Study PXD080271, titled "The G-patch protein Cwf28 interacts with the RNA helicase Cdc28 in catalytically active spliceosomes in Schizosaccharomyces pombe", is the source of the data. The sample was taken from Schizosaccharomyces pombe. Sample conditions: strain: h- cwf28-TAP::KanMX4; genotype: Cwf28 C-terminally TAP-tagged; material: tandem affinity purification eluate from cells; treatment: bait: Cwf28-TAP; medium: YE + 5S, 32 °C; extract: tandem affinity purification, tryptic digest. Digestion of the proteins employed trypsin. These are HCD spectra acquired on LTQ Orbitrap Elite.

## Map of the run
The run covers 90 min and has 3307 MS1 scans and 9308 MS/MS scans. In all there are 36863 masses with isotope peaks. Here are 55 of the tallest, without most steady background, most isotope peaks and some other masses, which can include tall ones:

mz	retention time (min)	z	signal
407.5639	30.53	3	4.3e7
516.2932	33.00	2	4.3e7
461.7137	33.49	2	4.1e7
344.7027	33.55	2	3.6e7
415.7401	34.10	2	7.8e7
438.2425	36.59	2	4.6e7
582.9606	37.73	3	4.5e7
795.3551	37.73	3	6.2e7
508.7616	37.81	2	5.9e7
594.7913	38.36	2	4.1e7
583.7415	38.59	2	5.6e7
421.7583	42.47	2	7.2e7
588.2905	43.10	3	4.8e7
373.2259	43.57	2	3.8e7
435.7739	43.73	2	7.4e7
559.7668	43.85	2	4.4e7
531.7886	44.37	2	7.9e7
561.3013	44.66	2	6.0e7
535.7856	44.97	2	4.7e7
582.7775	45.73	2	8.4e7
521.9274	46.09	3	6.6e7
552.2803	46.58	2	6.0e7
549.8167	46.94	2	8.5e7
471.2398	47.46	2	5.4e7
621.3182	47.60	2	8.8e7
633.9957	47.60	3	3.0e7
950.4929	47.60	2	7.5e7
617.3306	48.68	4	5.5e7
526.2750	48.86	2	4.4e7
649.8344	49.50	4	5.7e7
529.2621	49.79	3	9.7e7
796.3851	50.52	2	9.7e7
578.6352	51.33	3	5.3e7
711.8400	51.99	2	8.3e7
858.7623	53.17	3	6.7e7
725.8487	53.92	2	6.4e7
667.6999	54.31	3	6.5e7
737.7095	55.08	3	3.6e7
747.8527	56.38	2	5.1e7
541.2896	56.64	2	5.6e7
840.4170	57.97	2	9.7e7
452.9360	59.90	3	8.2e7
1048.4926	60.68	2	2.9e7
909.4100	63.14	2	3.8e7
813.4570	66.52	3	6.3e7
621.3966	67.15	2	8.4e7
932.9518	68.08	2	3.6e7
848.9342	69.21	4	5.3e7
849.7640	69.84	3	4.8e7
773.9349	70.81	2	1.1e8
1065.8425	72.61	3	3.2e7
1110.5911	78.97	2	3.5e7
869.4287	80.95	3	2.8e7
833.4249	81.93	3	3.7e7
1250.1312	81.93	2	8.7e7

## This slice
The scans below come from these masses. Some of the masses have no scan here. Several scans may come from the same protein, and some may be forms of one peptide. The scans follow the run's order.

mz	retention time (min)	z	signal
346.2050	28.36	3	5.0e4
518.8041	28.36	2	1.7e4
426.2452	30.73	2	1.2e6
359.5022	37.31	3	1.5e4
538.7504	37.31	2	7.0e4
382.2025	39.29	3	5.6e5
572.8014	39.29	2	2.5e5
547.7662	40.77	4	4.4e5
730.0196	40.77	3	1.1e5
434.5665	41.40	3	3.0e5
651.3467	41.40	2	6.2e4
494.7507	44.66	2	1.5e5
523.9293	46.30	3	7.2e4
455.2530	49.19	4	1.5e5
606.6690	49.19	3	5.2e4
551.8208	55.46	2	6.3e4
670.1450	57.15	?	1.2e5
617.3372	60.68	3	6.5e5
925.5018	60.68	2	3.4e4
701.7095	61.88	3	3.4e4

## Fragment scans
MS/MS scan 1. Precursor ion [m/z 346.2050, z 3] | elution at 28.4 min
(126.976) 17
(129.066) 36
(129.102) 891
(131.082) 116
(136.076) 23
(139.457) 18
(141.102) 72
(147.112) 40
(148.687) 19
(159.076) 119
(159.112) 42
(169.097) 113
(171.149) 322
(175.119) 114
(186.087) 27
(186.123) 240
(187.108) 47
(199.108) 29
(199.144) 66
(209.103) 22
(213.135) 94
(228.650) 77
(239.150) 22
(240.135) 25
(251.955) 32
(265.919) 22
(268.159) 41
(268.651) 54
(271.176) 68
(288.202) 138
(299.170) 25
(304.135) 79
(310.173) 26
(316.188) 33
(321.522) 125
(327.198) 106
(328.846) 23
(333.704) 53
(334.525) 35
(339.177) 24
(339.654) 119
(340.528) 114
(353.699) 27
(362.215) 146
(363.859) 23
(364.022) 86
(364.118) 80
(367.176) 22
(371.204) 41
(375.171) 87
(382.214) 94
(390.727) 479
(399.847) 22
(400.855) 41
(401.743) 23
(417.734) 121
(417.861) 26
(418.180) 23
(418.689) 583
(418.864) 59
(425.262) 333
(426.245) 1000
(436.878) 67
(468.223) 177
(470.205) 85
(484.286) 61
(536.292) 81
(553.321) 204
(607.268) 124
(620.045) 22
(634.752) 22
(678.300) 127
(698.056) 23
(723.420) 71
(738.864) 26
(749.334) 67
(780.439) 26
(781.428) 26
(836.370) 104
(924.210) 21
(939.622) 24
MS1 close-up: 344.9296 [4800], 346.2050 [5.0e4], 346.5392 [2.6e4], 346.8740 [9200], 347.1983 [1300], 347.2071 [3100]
Proposed sequence: GKAGGLQHLR
Posterior probability: 99%
Fragment matches: {"y1": 175.119, "y2": 288.202, "y3": 425.262, "y3++": 213.135, "y4": 553.321, "y5++": 333.704, "y6": 723.420, "y6++": 362.215, "y7": 780.439, "y7++": 390.727, "y8++": 426.245, "y9+++": 327.198, "b2": 186.123, "b5": 371.204, "b6": 484.286, "y2-NH3": 271.176, "y4-NH3": 536.292, "y4-NH3++": 268.651, "y6-NH3++": 353.699, "y7-NH3++": 382.214, "y8-NH3++": 417.734, "b2-NH3": 169.097, "b3-H2O": 239.150, "b3-NH3": 240.135, "prec-NH3+++": 340.528, "AG internal": 129.066, "AGG internal": 186.087, "GLQ internal": 299.170}

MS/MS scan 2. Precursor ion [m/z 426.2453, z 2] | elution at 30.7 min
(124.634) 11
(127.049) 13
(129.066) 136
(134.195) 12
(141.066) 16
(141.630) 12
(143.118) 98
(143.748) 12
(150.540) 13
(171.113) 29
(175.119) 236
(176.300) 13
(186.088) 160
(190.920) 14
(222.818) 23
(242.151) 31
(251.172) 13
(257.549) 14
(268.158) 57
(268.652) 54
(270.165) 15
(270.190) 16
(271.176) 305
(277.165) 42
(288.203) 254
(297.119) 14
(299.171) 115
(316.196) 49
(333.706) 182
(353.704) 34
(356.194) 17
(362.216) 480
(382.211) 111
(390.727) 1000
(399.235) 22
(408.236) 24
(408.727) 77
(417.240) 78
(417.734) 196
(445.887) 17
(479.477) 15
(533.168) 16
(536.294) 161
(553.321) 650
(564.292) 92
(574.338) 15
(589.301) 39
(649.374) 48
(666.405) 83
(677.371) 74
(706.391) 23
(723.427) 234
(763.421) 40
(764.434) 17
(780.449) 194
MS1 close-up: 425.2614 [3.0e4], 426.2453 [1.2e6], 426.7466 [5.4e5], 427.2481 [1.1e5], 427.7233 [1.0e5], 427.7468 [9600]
Against scan 1, the neutral mass is about 185.12 Da lighter. Shared peaks include scan 1's y1, y2, y4, y5++, y6, y6++, y7 and y7++. Moved by the same mass: scan 1's b5 to 186.088 (b3 here), b6 to 299.171 (b4 here).
Proposed sequence: AGGLQHLR
Posterior probability: 99%
Fragment matches: {"y1": 175.119, "y2": 288.203, "y4": 553.321, "y4++": 277.165, "y5": 666.405, "y5++": 333.706, "y6": 723.427, "y6++": 362.216, "y7": 780.449, "y7++": 390.727, "b2": 129.066, "b3": 186.088, "b4": 299.171, "b6": 564.292, "b7": 677.371, "y2-H2O": 270.190, "y2-NH3": 271.176, "y3-NH3": 408.236, "y4-NH3": 536.294, "y4-NH3++": 268.652, "y5-NH3": 649.374, "y6-NH3++": 353.704, "y7-NH3": 763.421, "y7-NH3++": 382.211, "prec-H2O++": 417.240, "prec-NH3++": 417.734, "GL-CO internal": 143.118, "GL internal": 171.113, "LQ internal": 242.151, "GGLQ internal": 356.194}

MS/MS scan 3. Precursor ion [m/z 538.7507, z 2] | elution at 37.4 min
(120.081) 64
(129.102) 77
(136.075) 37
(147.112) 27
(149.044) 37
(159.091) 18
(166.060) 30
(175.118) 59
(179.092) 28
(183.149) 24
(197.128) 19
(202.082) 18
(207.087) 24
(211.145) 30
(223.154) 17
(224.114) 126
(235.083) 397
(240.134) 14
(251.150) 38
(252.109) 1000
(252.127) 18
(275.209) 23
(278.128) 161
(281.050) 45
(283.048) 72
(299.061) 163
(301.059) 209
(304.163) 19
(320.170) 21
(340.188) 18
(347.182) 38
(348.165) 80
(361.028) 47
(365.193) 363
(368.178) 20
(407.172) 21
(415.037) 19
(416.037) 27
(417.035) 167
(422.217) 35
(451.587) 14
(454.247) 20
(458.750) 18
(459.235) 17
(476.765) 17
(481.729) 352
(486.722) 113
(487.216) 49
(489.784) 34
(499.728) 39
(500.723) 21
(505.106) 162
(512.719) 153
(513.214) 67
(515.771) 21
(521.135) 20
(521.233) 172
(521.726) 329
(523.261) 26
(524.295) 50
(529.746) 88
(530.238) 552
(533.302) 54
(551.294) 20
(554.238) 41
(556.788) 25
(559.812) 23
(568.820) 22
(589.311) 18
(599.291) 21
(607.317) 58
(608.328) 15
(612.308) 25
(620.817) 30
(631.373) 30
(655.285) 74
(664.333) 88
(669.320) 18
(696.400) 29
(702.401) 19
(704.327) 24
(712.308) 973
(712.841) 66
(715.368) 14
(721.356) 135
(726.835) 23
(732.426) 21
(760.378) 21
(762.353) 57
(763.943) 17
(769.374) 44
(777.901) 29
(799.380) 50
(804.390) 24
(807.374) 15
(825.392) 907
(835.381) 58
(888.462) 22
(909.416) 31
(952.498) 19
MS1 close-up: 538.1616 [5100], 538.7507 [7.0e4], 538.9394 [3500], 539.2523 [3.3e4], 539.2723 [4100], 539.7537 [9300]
Proposed sequence: NHLGTFECR
Posterior probability: 99%
Fragment matches: {"y1": 175.118, "y2": 278.128, "y3": 407.172, "y4": 554.238, "y5": 655.285, "y6": 712.308, "y7": 825.392, "y8++": 481.729, "b2": 252.109, "b3": 365.193, "b4": 422.217, "b5": 523.261, "b7": 799.380, "y7-H2O": 807.374, "b2-NH3": 235.083, "b3-H2O": 347.182, "b3-NH3": 348.165, "a2": 224.114, "prec-H2O++": 529.746, "prec-NH3++": 530.238, "HL-CO internal": 223.154, "HL internal": 251.150, "imm. F": 120.081}

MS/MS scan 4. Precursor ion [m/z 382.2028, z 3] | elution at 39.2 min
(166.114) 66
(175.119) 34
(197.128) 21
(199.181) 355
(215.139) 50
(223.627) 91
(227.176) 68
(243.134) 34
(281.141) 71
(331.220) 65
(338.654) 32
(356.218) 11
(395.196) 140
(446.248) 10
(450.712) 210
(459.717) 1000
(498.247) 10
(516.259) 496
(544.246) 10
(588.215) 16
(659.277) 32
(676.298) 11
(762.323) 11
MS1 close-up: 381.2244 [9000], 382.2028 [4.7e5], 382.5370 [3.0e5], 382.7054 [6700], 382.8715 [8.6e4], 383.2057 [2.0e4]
Proposed sequence: LIEIDDDRR
Posterior probability: 99%
Fragment matches: {"y1": 175.119, "y2": 331.220, "y2++": 166.114, "y3": 446.248, "y3++": 223.627, "y4++": 281.141, "y5": 676.298, "y5++": 338.654, "y6++": 395.196, "y7++": 459.717, "y8++": 516.259, "b2": 227.176, "b3": 356.218, "y4-NH3": 544.246, "y5-NH3": 659.277, "y7-H2O++": 450.712, "a2": 199.181, "IE-CO internal": 215.139, "IE internal": 243.134}

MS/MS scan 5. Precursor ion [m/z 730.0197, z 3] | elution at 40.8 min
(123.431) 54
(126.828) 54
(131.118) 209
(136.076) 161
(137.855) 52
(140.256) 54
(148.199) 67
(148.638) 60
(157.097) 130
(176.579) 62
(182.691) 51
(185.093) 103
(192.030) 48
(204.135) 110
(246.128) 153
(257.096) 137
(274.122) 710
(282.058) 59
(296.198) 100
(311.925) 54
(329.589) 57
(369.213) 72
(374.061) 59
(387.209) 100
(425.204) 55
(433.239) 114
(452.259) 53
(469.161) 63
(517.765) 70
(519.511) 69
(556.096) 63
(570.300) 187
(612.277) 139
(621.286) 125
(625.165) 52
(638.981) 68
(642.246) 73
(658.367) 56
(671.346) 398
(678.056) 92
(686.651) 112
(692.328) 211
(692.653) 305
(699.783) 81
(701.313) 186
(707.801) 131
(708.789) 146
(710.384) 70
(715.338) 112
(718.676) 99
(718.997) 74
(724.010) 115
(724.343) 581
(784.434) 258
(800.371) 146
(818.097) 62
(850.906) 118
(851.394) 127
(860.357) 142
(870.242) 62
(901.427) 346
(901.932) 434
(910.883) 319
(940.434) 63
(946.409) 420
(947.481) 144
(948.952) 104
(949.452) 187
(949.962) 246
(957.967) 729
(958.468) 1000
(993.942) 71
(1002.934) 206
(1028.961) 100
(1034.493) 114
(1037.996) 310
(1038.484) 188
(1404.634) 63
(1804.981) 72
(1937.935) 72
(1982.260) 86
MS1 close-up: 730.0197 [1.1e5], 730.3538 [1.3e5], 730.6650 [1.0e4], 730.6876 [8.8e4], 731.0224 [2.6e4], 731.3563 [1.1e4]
Proposed sequence: LC(+57.02)LTTHANENSYLTHTQGK
Posterior probability: 99%
Fragment matches: {"y2": 204.135, "y4": 433.239, "y5": 570.300, "y6": 671.346, "y7": 784.434, "y8": 947.481, "y9++": 517.765, "y14++": 800.371, "y15++": 850.906, "y16++": 901.427, "y17++": 957.967, "y17+++": 638.981, "y18++": 1037.996, "y18+++": 692.328, "b2": 274.122, "b3": 387.209, "b11++": 621.286, "b12": 1404.634, "y17-H2O++": 948.952, "y17-NH3++": 949.452, "y18-H2O++": 1028.961, "b11-H2O++": 612.277, "a2": 246.128, "prec-H2O+++": 724.010, "prec-NH3+++": 724.343, "imm. Y": 136.076, "y16++ M+1": 901.932, "y17++ M+1": 958.468}

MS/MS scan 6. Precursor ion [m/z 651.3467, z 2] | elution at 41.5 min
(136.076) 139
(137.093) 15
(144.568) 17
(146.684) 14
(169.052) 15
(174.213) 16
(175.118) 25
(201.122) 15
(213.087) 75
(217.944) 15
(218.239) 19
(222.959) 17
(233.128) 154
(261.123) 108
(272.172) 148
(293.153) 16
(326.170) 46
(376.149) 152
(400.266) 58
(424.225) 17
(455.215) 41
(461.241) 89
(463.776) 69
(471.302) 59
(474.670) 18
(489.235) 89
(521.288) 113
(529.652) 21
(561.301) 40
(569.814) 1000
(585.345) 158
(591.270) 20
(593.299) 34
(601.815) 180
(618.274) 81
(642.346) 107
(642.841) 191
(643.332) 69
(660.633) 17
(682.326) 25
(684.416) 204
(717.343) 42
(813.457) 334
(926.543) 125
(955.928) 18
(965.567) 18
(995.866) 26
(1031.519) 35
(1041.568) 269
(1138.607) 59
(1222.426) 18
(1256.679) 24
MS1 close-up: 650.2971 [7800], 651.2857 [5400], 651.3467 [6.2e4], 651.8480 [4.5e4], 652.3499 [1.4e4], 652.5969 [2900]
Proposed sequence: YPDIEVNAKPR
Posterior probability: 99%
Fragment matches: {"y1": 175.118, "y2": 272.172, "y3": 400.266, "y4": 471.302, "y5": 585.345, "y6": 684.416, "y7": 813.457, "y8": 926.543, "y8++": 463.776, "y9": 1041.568, "y9++": 521.288, "y10": 1138.607, "y10++": 569.814, "b2": 261.123, "b3": 376.149, "b4": 489.235, "b5": 618.274, "b6": 717.343, "y10-NH3++": 561.301, "a2": 233.128, "a4": 461.241, "prec-H2O++": 642.346, "PD internal": 213.087, "PDI internal": 326.170, "PDIE internal": 455.215, "imm. Y": 136.076}

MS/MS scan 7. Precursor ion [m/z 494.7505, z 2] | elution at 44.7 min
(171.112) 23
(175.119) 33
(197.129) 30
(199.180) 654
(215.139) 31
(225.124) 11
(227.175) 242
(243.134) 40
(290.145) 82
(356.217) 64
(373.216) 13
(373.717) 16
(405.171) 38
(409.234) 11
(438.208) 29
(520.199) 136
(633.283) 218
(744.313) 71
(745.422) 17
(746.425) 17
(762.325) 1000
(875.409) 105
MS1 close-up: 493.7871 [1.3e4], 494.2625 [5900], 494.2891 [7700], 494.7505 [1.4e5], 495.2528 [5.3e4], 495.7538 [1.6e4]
Against scan 4, this peptide measures about 156.10 Da lighter. The peaks in common include that scan's b2, b3 and y1. Shifted by that mass, divided by the ion's charge: that scan's y3 to 290.145 (y2 here), y5 to 520.199 (y4 here), y8++ to 438.208 (y7++ here).
Proposed sequence: LIEIDDDR
Posterior probability: 99%
Fragment matches: {"y1": 175.119, "y2": 290.145, "y3": 405.171, "y4": 520.199, "y5": 633.283, "y6": 762.325, "y7": 875.409, "y7++": 438.208, "b2": 227.175, "b3": 356.217, "y6-H2O": 744.313, "a2": 199.180, "IE-CO internal": 215.139, "IE-H2O internal": 225.124, "IE internal": 243.134}

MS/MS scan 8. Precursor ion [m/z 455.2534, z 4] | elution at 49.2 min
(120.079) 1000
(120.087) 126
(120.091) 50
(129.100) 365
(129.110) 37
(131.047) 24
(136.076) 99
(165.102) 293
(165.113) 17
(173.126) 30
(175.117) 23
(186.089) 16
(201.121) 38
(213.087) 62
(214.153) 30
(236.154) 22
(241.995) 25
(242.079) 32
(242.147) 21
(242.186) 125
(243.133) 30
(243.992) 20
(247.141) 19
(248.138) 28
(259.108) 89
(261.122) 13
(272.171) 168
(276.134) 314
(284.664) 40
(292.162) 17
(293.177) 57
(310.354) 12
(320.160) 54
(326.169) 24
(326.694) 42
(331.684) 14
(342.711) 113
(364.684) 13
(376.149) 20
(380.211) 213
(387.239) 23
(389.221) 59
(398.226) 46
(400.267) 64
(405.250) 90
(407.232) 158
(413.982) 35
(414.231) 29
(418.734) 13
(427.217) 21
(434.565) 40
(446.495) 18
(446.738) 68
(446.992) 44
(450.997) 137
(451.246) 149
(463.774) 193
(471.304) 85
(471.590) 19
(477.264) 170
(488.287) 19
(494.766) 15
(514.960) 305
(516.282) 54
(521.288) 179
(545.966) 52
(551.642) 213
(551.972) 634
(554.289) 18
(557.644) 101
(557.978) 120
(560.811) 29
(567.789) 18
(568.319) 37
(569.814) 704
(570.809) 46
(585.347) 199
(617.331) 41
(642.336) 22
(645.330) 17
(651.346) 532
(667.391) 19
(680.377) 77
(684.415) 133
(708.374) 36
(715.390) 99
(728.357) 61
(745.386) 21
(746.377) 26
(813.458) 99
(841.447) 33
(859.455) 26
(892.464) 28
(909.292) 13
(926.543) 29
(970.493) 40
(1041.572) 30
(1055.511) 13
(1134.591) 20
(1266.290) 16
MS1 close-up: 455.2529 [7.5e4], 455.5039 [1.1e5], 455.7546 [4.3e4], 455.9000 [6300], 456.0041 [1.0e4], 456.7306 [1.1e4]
Relative to scan 6, the neutral mass is about 516.31 Da heavier. The peaks in common include that scan's y5, y6, y7, y8, y8++, y9, y9++ and y10++. Moved by the same mass: that scan's b3 to 892.464 (b7 here), b5 to 1134.591 (b9 here).
Proposed sequence: FQIKYPDIEVNAKPR
Posterior probability: 99%
Fragment matches: {"y1": 175.117, "y2": 272.171, "y3": 400.267, "y4": 471.304, "y4++": 236.154, "y5": 585.347, "y5++": 293.177, "y6": 684.415, "y6++": 342.711, "y7": 813.458, "y7++": 407.232, "y8": 926.543, "y8++": 463.774, "y9": 1041.572, "y9++": 521.288, "y10++": 569.814, "y10+++": 380.211, "y11++": 651.346, "y11+++": 434.565, "y12++": 715.390, "y12+++": 477.264, "y13+++": 514.960, "y14+++": 557.644, "b2": 276.134, "b3": 389.221, "b5": 680.377, "b7": 892.464, "b9": 1134.591, "b9++": 567.789, "b10++": 617.331, "b13+++": 516.282, "y5-NH3": 568.319, "y5-NH3++": 284.664, "y6-NH3": 667.391, "y7-H2O++": 398.226, "y10-H2O++": 560.811, "y11-H2O++": 642.336, "b2-NH3": 259.108, "b5-H2O++": 331.684, "b8-NH3++": 494.766, "a2": 248.138, "prec-NH3++++": 450.997, "NA internal": 186.089, "PD internal": 213.087, "IK internal": 242.186, "IE internal": 243.133, "YP internal": 261.122, "PDI internal": 326.169, "YPD internal": 376.149, "IKY internal": 405.250, "imm. F": 120.079, "imm. Y": 136.076, "prec-NH3++++ M+1": 451.246, "y14+++ M+1": 557.978}

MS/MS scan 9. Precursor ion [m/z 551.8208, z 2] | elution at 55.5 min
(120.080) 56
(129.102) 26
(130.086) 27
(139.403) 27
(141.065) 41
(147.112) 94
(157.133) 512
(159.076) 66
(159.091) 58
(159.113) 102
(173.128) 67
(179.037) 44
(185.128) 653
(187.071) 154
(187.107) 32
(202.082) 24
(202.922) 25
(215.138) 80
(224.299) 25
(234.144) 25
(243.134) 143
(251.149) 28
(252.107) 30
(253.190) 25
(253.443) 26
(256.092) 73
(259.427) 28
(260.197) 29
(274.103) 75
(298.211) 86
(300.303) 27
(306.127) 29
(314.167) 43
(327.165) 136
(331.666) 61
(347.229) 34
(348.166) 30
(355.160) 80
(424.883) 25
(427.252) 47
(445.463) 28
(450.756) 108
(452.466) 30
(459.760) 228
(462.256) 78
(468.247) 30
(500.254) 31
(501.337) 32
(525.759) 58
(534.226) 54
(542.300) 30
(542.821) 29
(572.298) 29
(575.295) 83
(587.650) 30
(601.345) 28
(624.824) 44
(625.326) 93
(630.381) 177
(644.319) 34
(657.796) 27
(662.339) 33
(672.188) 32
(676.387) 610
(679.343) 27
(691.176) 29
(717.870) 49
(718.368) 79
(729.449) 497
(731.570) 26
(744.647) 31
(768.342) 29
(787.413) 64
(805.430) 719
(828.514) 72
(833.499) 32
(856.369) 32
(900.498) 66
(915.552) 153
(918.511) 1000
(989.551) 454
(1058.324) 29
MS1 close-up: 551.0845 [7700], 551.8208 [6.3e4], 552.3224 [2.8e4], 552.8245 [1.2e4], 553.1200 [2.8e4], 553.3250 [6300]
Proposed sequence: LALETIDLSK
Posterior probability: 99%
Fragment matches: {"y1": 147.112, "y2": 234.144, "y3": 347.229, "y4": 462.256, "y6": 676.387, "y7": 805.430, "y8": 918.511, "y8++": 459.760, "y9": 989.551, "b2": 185.128, "b3": 298.211, "b4": 427.252, "y1-H2O": 129.102, "y1-NH3": 130.086, "y7-H2O": 787.413, "y8-H2O": 900.498, "y8-H2O++": 450.756, "a2": 157.133, "prec-H2O++": 542.821, "TI internal": 215.138, "LE internal": 243.134}

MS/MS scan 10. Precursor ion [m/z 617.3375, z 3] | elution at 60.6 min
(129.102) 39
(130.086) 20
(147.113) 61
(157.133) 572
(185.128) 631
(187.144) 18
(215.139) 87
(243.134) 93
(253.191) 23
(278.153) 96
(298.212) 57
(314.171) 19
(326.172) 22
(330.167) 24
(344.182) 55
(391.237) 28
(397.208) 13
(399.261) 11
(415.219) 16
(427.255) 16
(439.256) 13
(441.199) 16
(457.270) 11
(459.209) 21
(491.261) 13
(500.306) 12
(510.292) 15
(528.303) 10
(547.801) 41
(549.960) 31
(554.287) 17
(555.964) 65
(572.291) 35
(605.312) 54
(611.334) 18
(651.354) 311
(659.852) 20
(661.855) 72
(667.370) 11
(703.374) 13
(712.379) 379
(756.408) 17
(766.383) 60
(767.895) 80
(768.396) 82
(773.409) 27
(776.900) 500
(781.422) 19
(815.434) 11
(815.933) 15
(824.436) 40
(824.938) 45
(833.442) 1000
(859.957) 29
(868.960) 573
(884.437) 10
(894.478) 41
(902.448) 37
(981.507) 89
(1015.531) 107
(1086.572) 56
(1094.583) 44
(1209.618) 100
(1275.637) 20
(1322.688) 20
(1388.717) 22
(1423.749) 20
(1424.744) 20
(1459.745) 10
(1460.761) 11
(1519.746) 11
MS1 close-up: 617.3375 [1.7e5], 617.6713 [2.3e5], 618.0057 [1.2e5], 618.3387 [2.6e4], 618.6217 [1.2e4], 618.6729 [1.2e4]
Against scan 9, the neutral mass is about 747.36 Da heavier. The peaks in common include that scan's b2, b3, b4 and y1. Shifted by that mass, divided by the ion's charge: scan 9's y2 to 981.507 (y8 here), y3 to 1094.583 (y9 here), y4 to 1209.618 (y10 here), y6 to 1423.749 (y12 here), y8++ to 833.442 (y14++ here).
Proposed sequence: LALETIDLSKDPYLMK
Posterior probability: 99%
Fragment matches: {"y1": 147.113, "y2": 278.153, "y3": 391.237, "y5": 651.354, "y6": 766.383, "y7": 894.478, "y8": 981.507, "y8++": 491.261, "y9": 1094.583, "y9++": 547.801, "y10": 1209.618, "y10++": 605.312, "y11++": 661.855, "y12": 1423.749, "y12++": 712.379, "y13++": 776.900, "y14++": 833.442, "y14+++": 555.964, "y15++": 868.960, "b2": 185.128, "b3": 298.212, "b4": 427.255, "b5": 528.303, "b7": 756.408, "y1-H2O": 129.102, "y1-NH3": 130.086, "y12-H2O++": 703.374, "y13-H2O++": 767.895, "y14-H2O++": 824.436, "y15-H2O++": 859.957, "b5-H2O": 510.292, "a2": 157.133, "a4": 399.261, "a5": 500.306, "prec-H2O+++": 611.334, "TI-CO internal": 187.144, "TI internal": 215.139, "LE internal": 243.134, "ALE internal": 314.171, "LET-H2O internal": 326.172, "TID internal": 330.167, "LET internal": 344.182, "ALET internal": 415.219, "ETID internal": 459.209, "y13-H2O++ M+1": 768.396, "y14-H2O++ M+1": 824.938, "y12 M+1": 1424.744}

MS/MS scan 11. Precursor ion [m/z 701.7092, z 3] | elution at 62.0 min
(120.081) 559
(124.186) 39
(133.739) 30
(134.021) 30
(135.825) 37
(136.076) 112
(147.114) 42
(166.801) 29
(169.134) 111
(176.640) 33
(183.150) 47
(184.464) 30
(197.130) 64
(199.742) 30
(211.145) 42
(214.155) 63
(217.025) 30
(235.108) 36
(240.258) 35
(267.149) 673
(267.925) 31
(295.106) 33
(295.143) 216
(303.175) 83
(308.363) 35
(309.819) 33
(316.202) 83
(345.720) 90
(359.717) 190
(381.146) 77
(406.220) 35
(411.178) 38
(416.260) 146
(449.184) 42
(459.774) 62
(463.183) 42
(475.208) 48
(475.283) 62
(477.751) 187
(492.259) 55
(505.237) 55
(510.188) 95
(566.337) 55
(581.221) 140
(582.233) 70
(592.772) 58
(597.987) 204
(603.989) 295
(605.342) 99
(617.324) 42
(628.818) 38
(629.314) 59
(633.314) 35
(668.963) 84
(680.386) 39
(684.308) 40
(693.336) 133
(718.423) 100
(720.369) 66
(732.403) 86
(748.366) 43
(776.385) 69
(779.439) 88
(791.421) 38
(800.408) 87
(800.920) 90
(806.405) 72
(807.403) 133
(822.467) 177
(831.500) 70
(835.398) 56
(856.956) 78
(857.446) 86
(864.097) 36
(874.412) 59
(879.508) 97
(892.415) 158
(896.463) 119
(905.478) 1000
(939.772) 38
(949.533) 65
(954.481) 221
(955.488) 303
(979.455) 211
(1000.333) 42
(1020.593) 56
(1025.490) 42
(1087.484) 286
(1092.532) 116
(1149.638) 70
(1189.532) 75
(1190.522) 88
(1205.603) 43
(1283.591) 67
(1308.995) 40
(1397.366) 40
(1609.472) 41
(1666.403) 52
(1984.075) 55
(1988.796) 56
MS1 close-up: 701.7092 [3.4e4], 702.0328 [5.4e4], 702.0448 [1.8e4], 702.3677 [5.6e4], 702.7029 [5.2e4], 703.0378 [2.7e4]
Proposed sequence: KFQYLVVAAEPYESIAFK
Posterior probability: 90%
Fragment matches: {"y1": 147.114, "y7": 857.446, "y8++": 477.751, "b5": 680.386, "b6": 779.439, "b8++": 475.283, "b9": 1020.593, "b10": 1149.638, "b16++": 905.478, "b16-H2O++": 896.463, "imm. F": 120.081, "imm. Y": 136.076}
Probable co-eluting peptide: FFPISGHLLLSGSMDNQIK [z=3] - y5 617.324, y6 748.366, y7 835.398, y9 979.455

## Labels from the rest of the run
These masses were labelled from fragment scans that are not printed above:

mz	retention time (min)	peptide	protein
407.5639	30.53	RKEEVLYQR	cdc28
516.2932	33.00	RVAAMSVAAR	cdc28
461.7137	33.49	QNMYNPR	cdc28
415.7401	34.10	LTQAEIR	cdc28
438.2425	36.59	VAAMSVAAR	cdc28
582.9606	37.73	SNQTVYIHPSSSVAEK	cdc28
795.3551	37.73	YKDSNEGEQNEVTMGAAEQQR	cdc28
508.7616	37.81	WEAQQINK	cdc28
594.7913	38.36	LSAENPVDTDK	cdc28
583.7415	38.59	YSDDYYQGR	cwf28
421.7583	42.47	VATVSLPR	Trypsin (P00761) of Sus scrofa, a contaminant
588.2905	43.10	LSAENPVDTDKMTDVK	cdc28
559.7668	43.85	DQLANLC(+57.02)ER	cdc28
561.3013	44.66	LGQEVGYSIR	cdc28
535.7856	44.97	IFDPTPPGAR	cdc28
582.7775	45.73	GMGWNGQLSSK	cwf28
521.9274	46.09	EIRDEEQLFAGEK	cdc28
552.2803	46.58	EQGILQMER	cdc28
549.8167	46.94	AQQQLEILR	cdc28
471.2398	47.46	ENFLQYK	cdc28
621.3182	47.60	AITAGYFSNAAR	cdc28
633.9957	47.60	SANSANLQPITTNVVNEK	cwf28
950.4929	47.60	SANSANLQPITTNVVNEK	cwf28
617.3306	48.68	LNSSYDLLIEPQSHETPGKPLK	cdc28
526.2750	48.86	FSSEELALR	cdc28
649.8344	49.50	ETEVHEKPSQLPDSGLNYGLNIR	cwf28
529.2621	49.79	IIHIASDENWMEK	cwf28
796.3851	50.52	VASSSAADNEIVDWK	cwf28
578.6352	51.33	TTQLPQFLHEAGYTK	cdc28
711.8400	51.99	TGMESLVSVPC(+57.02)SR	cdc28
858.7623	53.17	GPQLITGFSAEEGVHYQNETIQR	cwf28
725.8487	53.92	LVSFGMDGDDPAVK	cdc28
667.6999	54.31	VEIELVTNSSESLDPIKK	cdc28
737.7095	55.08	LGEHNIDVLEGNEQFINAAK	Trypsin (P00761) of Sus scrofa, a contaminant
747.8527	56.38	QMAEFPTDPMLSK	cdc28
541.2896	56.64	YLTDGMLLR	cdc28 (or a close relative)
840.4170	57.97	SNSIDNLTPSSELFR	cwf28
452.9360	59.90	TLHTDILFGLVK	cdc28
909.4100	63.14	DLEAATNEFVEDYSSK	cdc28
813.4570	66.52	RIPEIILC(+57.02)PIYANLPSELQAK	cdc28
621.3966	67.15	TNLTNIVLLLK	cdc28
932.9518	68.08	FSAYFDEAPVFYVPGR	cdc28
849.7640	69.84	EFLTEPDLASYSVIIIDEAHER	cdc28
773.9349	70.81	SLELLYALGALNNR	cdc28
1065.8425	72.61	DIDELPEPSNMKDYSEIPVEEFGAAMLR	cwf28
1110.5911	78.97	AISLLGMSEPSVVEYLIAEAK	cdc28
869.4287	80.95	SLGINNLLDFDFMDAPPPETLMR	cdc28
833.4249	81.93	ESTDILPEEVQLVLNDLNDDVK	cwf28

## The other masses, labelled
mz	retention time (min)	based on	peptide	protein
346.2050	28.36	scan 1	GKAGGLQHLR	rpl2802 (or a close relative)
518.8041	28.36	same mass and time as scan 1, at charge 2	GKAGGLQHLR	rpl2802 (or a close relative)
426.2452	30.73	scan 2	AGGLQHLR	rpl2802 (or a close relative)
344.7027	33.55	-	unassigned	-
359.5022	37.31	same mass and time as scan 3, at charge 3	NHLGTFECR	sap62
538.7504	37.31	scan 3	NHLGTFECR	sap62
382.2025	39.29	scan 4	LIEIDDDRR	rps602 (or a close relative)
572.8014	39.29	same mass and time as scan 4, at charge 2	LIEIDDDRR	rps602 (or a close relative)
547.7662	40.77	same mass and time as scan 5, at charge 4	LC(+57.02)LTTHANENSYLTHTQGK	sap62
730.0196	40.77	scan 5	LC(+57.02)LTTHANENSYLTHTQGK	sap62
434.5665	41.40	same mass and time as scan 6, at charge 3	YPDIEVNAKPR	sap62
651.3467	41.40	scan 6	YPDIEVNAKPR	sap62
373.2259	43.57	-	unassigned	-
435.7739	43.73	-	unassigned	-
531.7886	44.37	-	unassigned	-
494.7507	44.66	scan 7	LIEIDDDR	rps602 (or a close relative)
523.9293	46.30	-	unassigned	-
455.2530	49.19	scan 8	FQIKYPDIEVNAKPR	sap62
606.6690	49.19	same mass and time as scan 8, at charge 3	FQIKYPDIEVNAKPR	sap62
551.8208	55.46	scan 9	LALETIDLSK	sap62
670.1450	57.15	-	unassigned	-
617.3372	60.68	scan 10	LALETIDLSKDPYLMK	sap62
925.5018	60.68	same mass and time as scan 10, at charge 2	LALETIDLSKDPYLMK	sap62
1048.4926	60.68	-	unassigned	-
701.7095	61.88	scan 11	KFQYLVVAAEPYESIAFK	sap62
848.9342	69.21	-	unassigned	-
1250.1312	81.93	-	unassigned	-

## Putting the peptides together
- Scans 1 and 2: 2 peptides of Large ribosomal subunit protein uL15A (rpl2802, P36585). These scans cover residues 33-42 of its 148 residues. Each could also come from a close relative.
- Scans 3, 5, 6, 8, 9, 10 and 11: 7 peptides of Pre-mRNA-splicing factor sap62 (sap62, Q9P7L8). These scans cover residues 33-76, 140-154 and 171-188 of its 217 residues.
- Scans 4 and 7: 2 peptides of Small ribosomal subunit protein eS6B (rps602, Q9C0Z7). These scans cover residues 15-23 of its 239 residues. Each could also come from a close relative.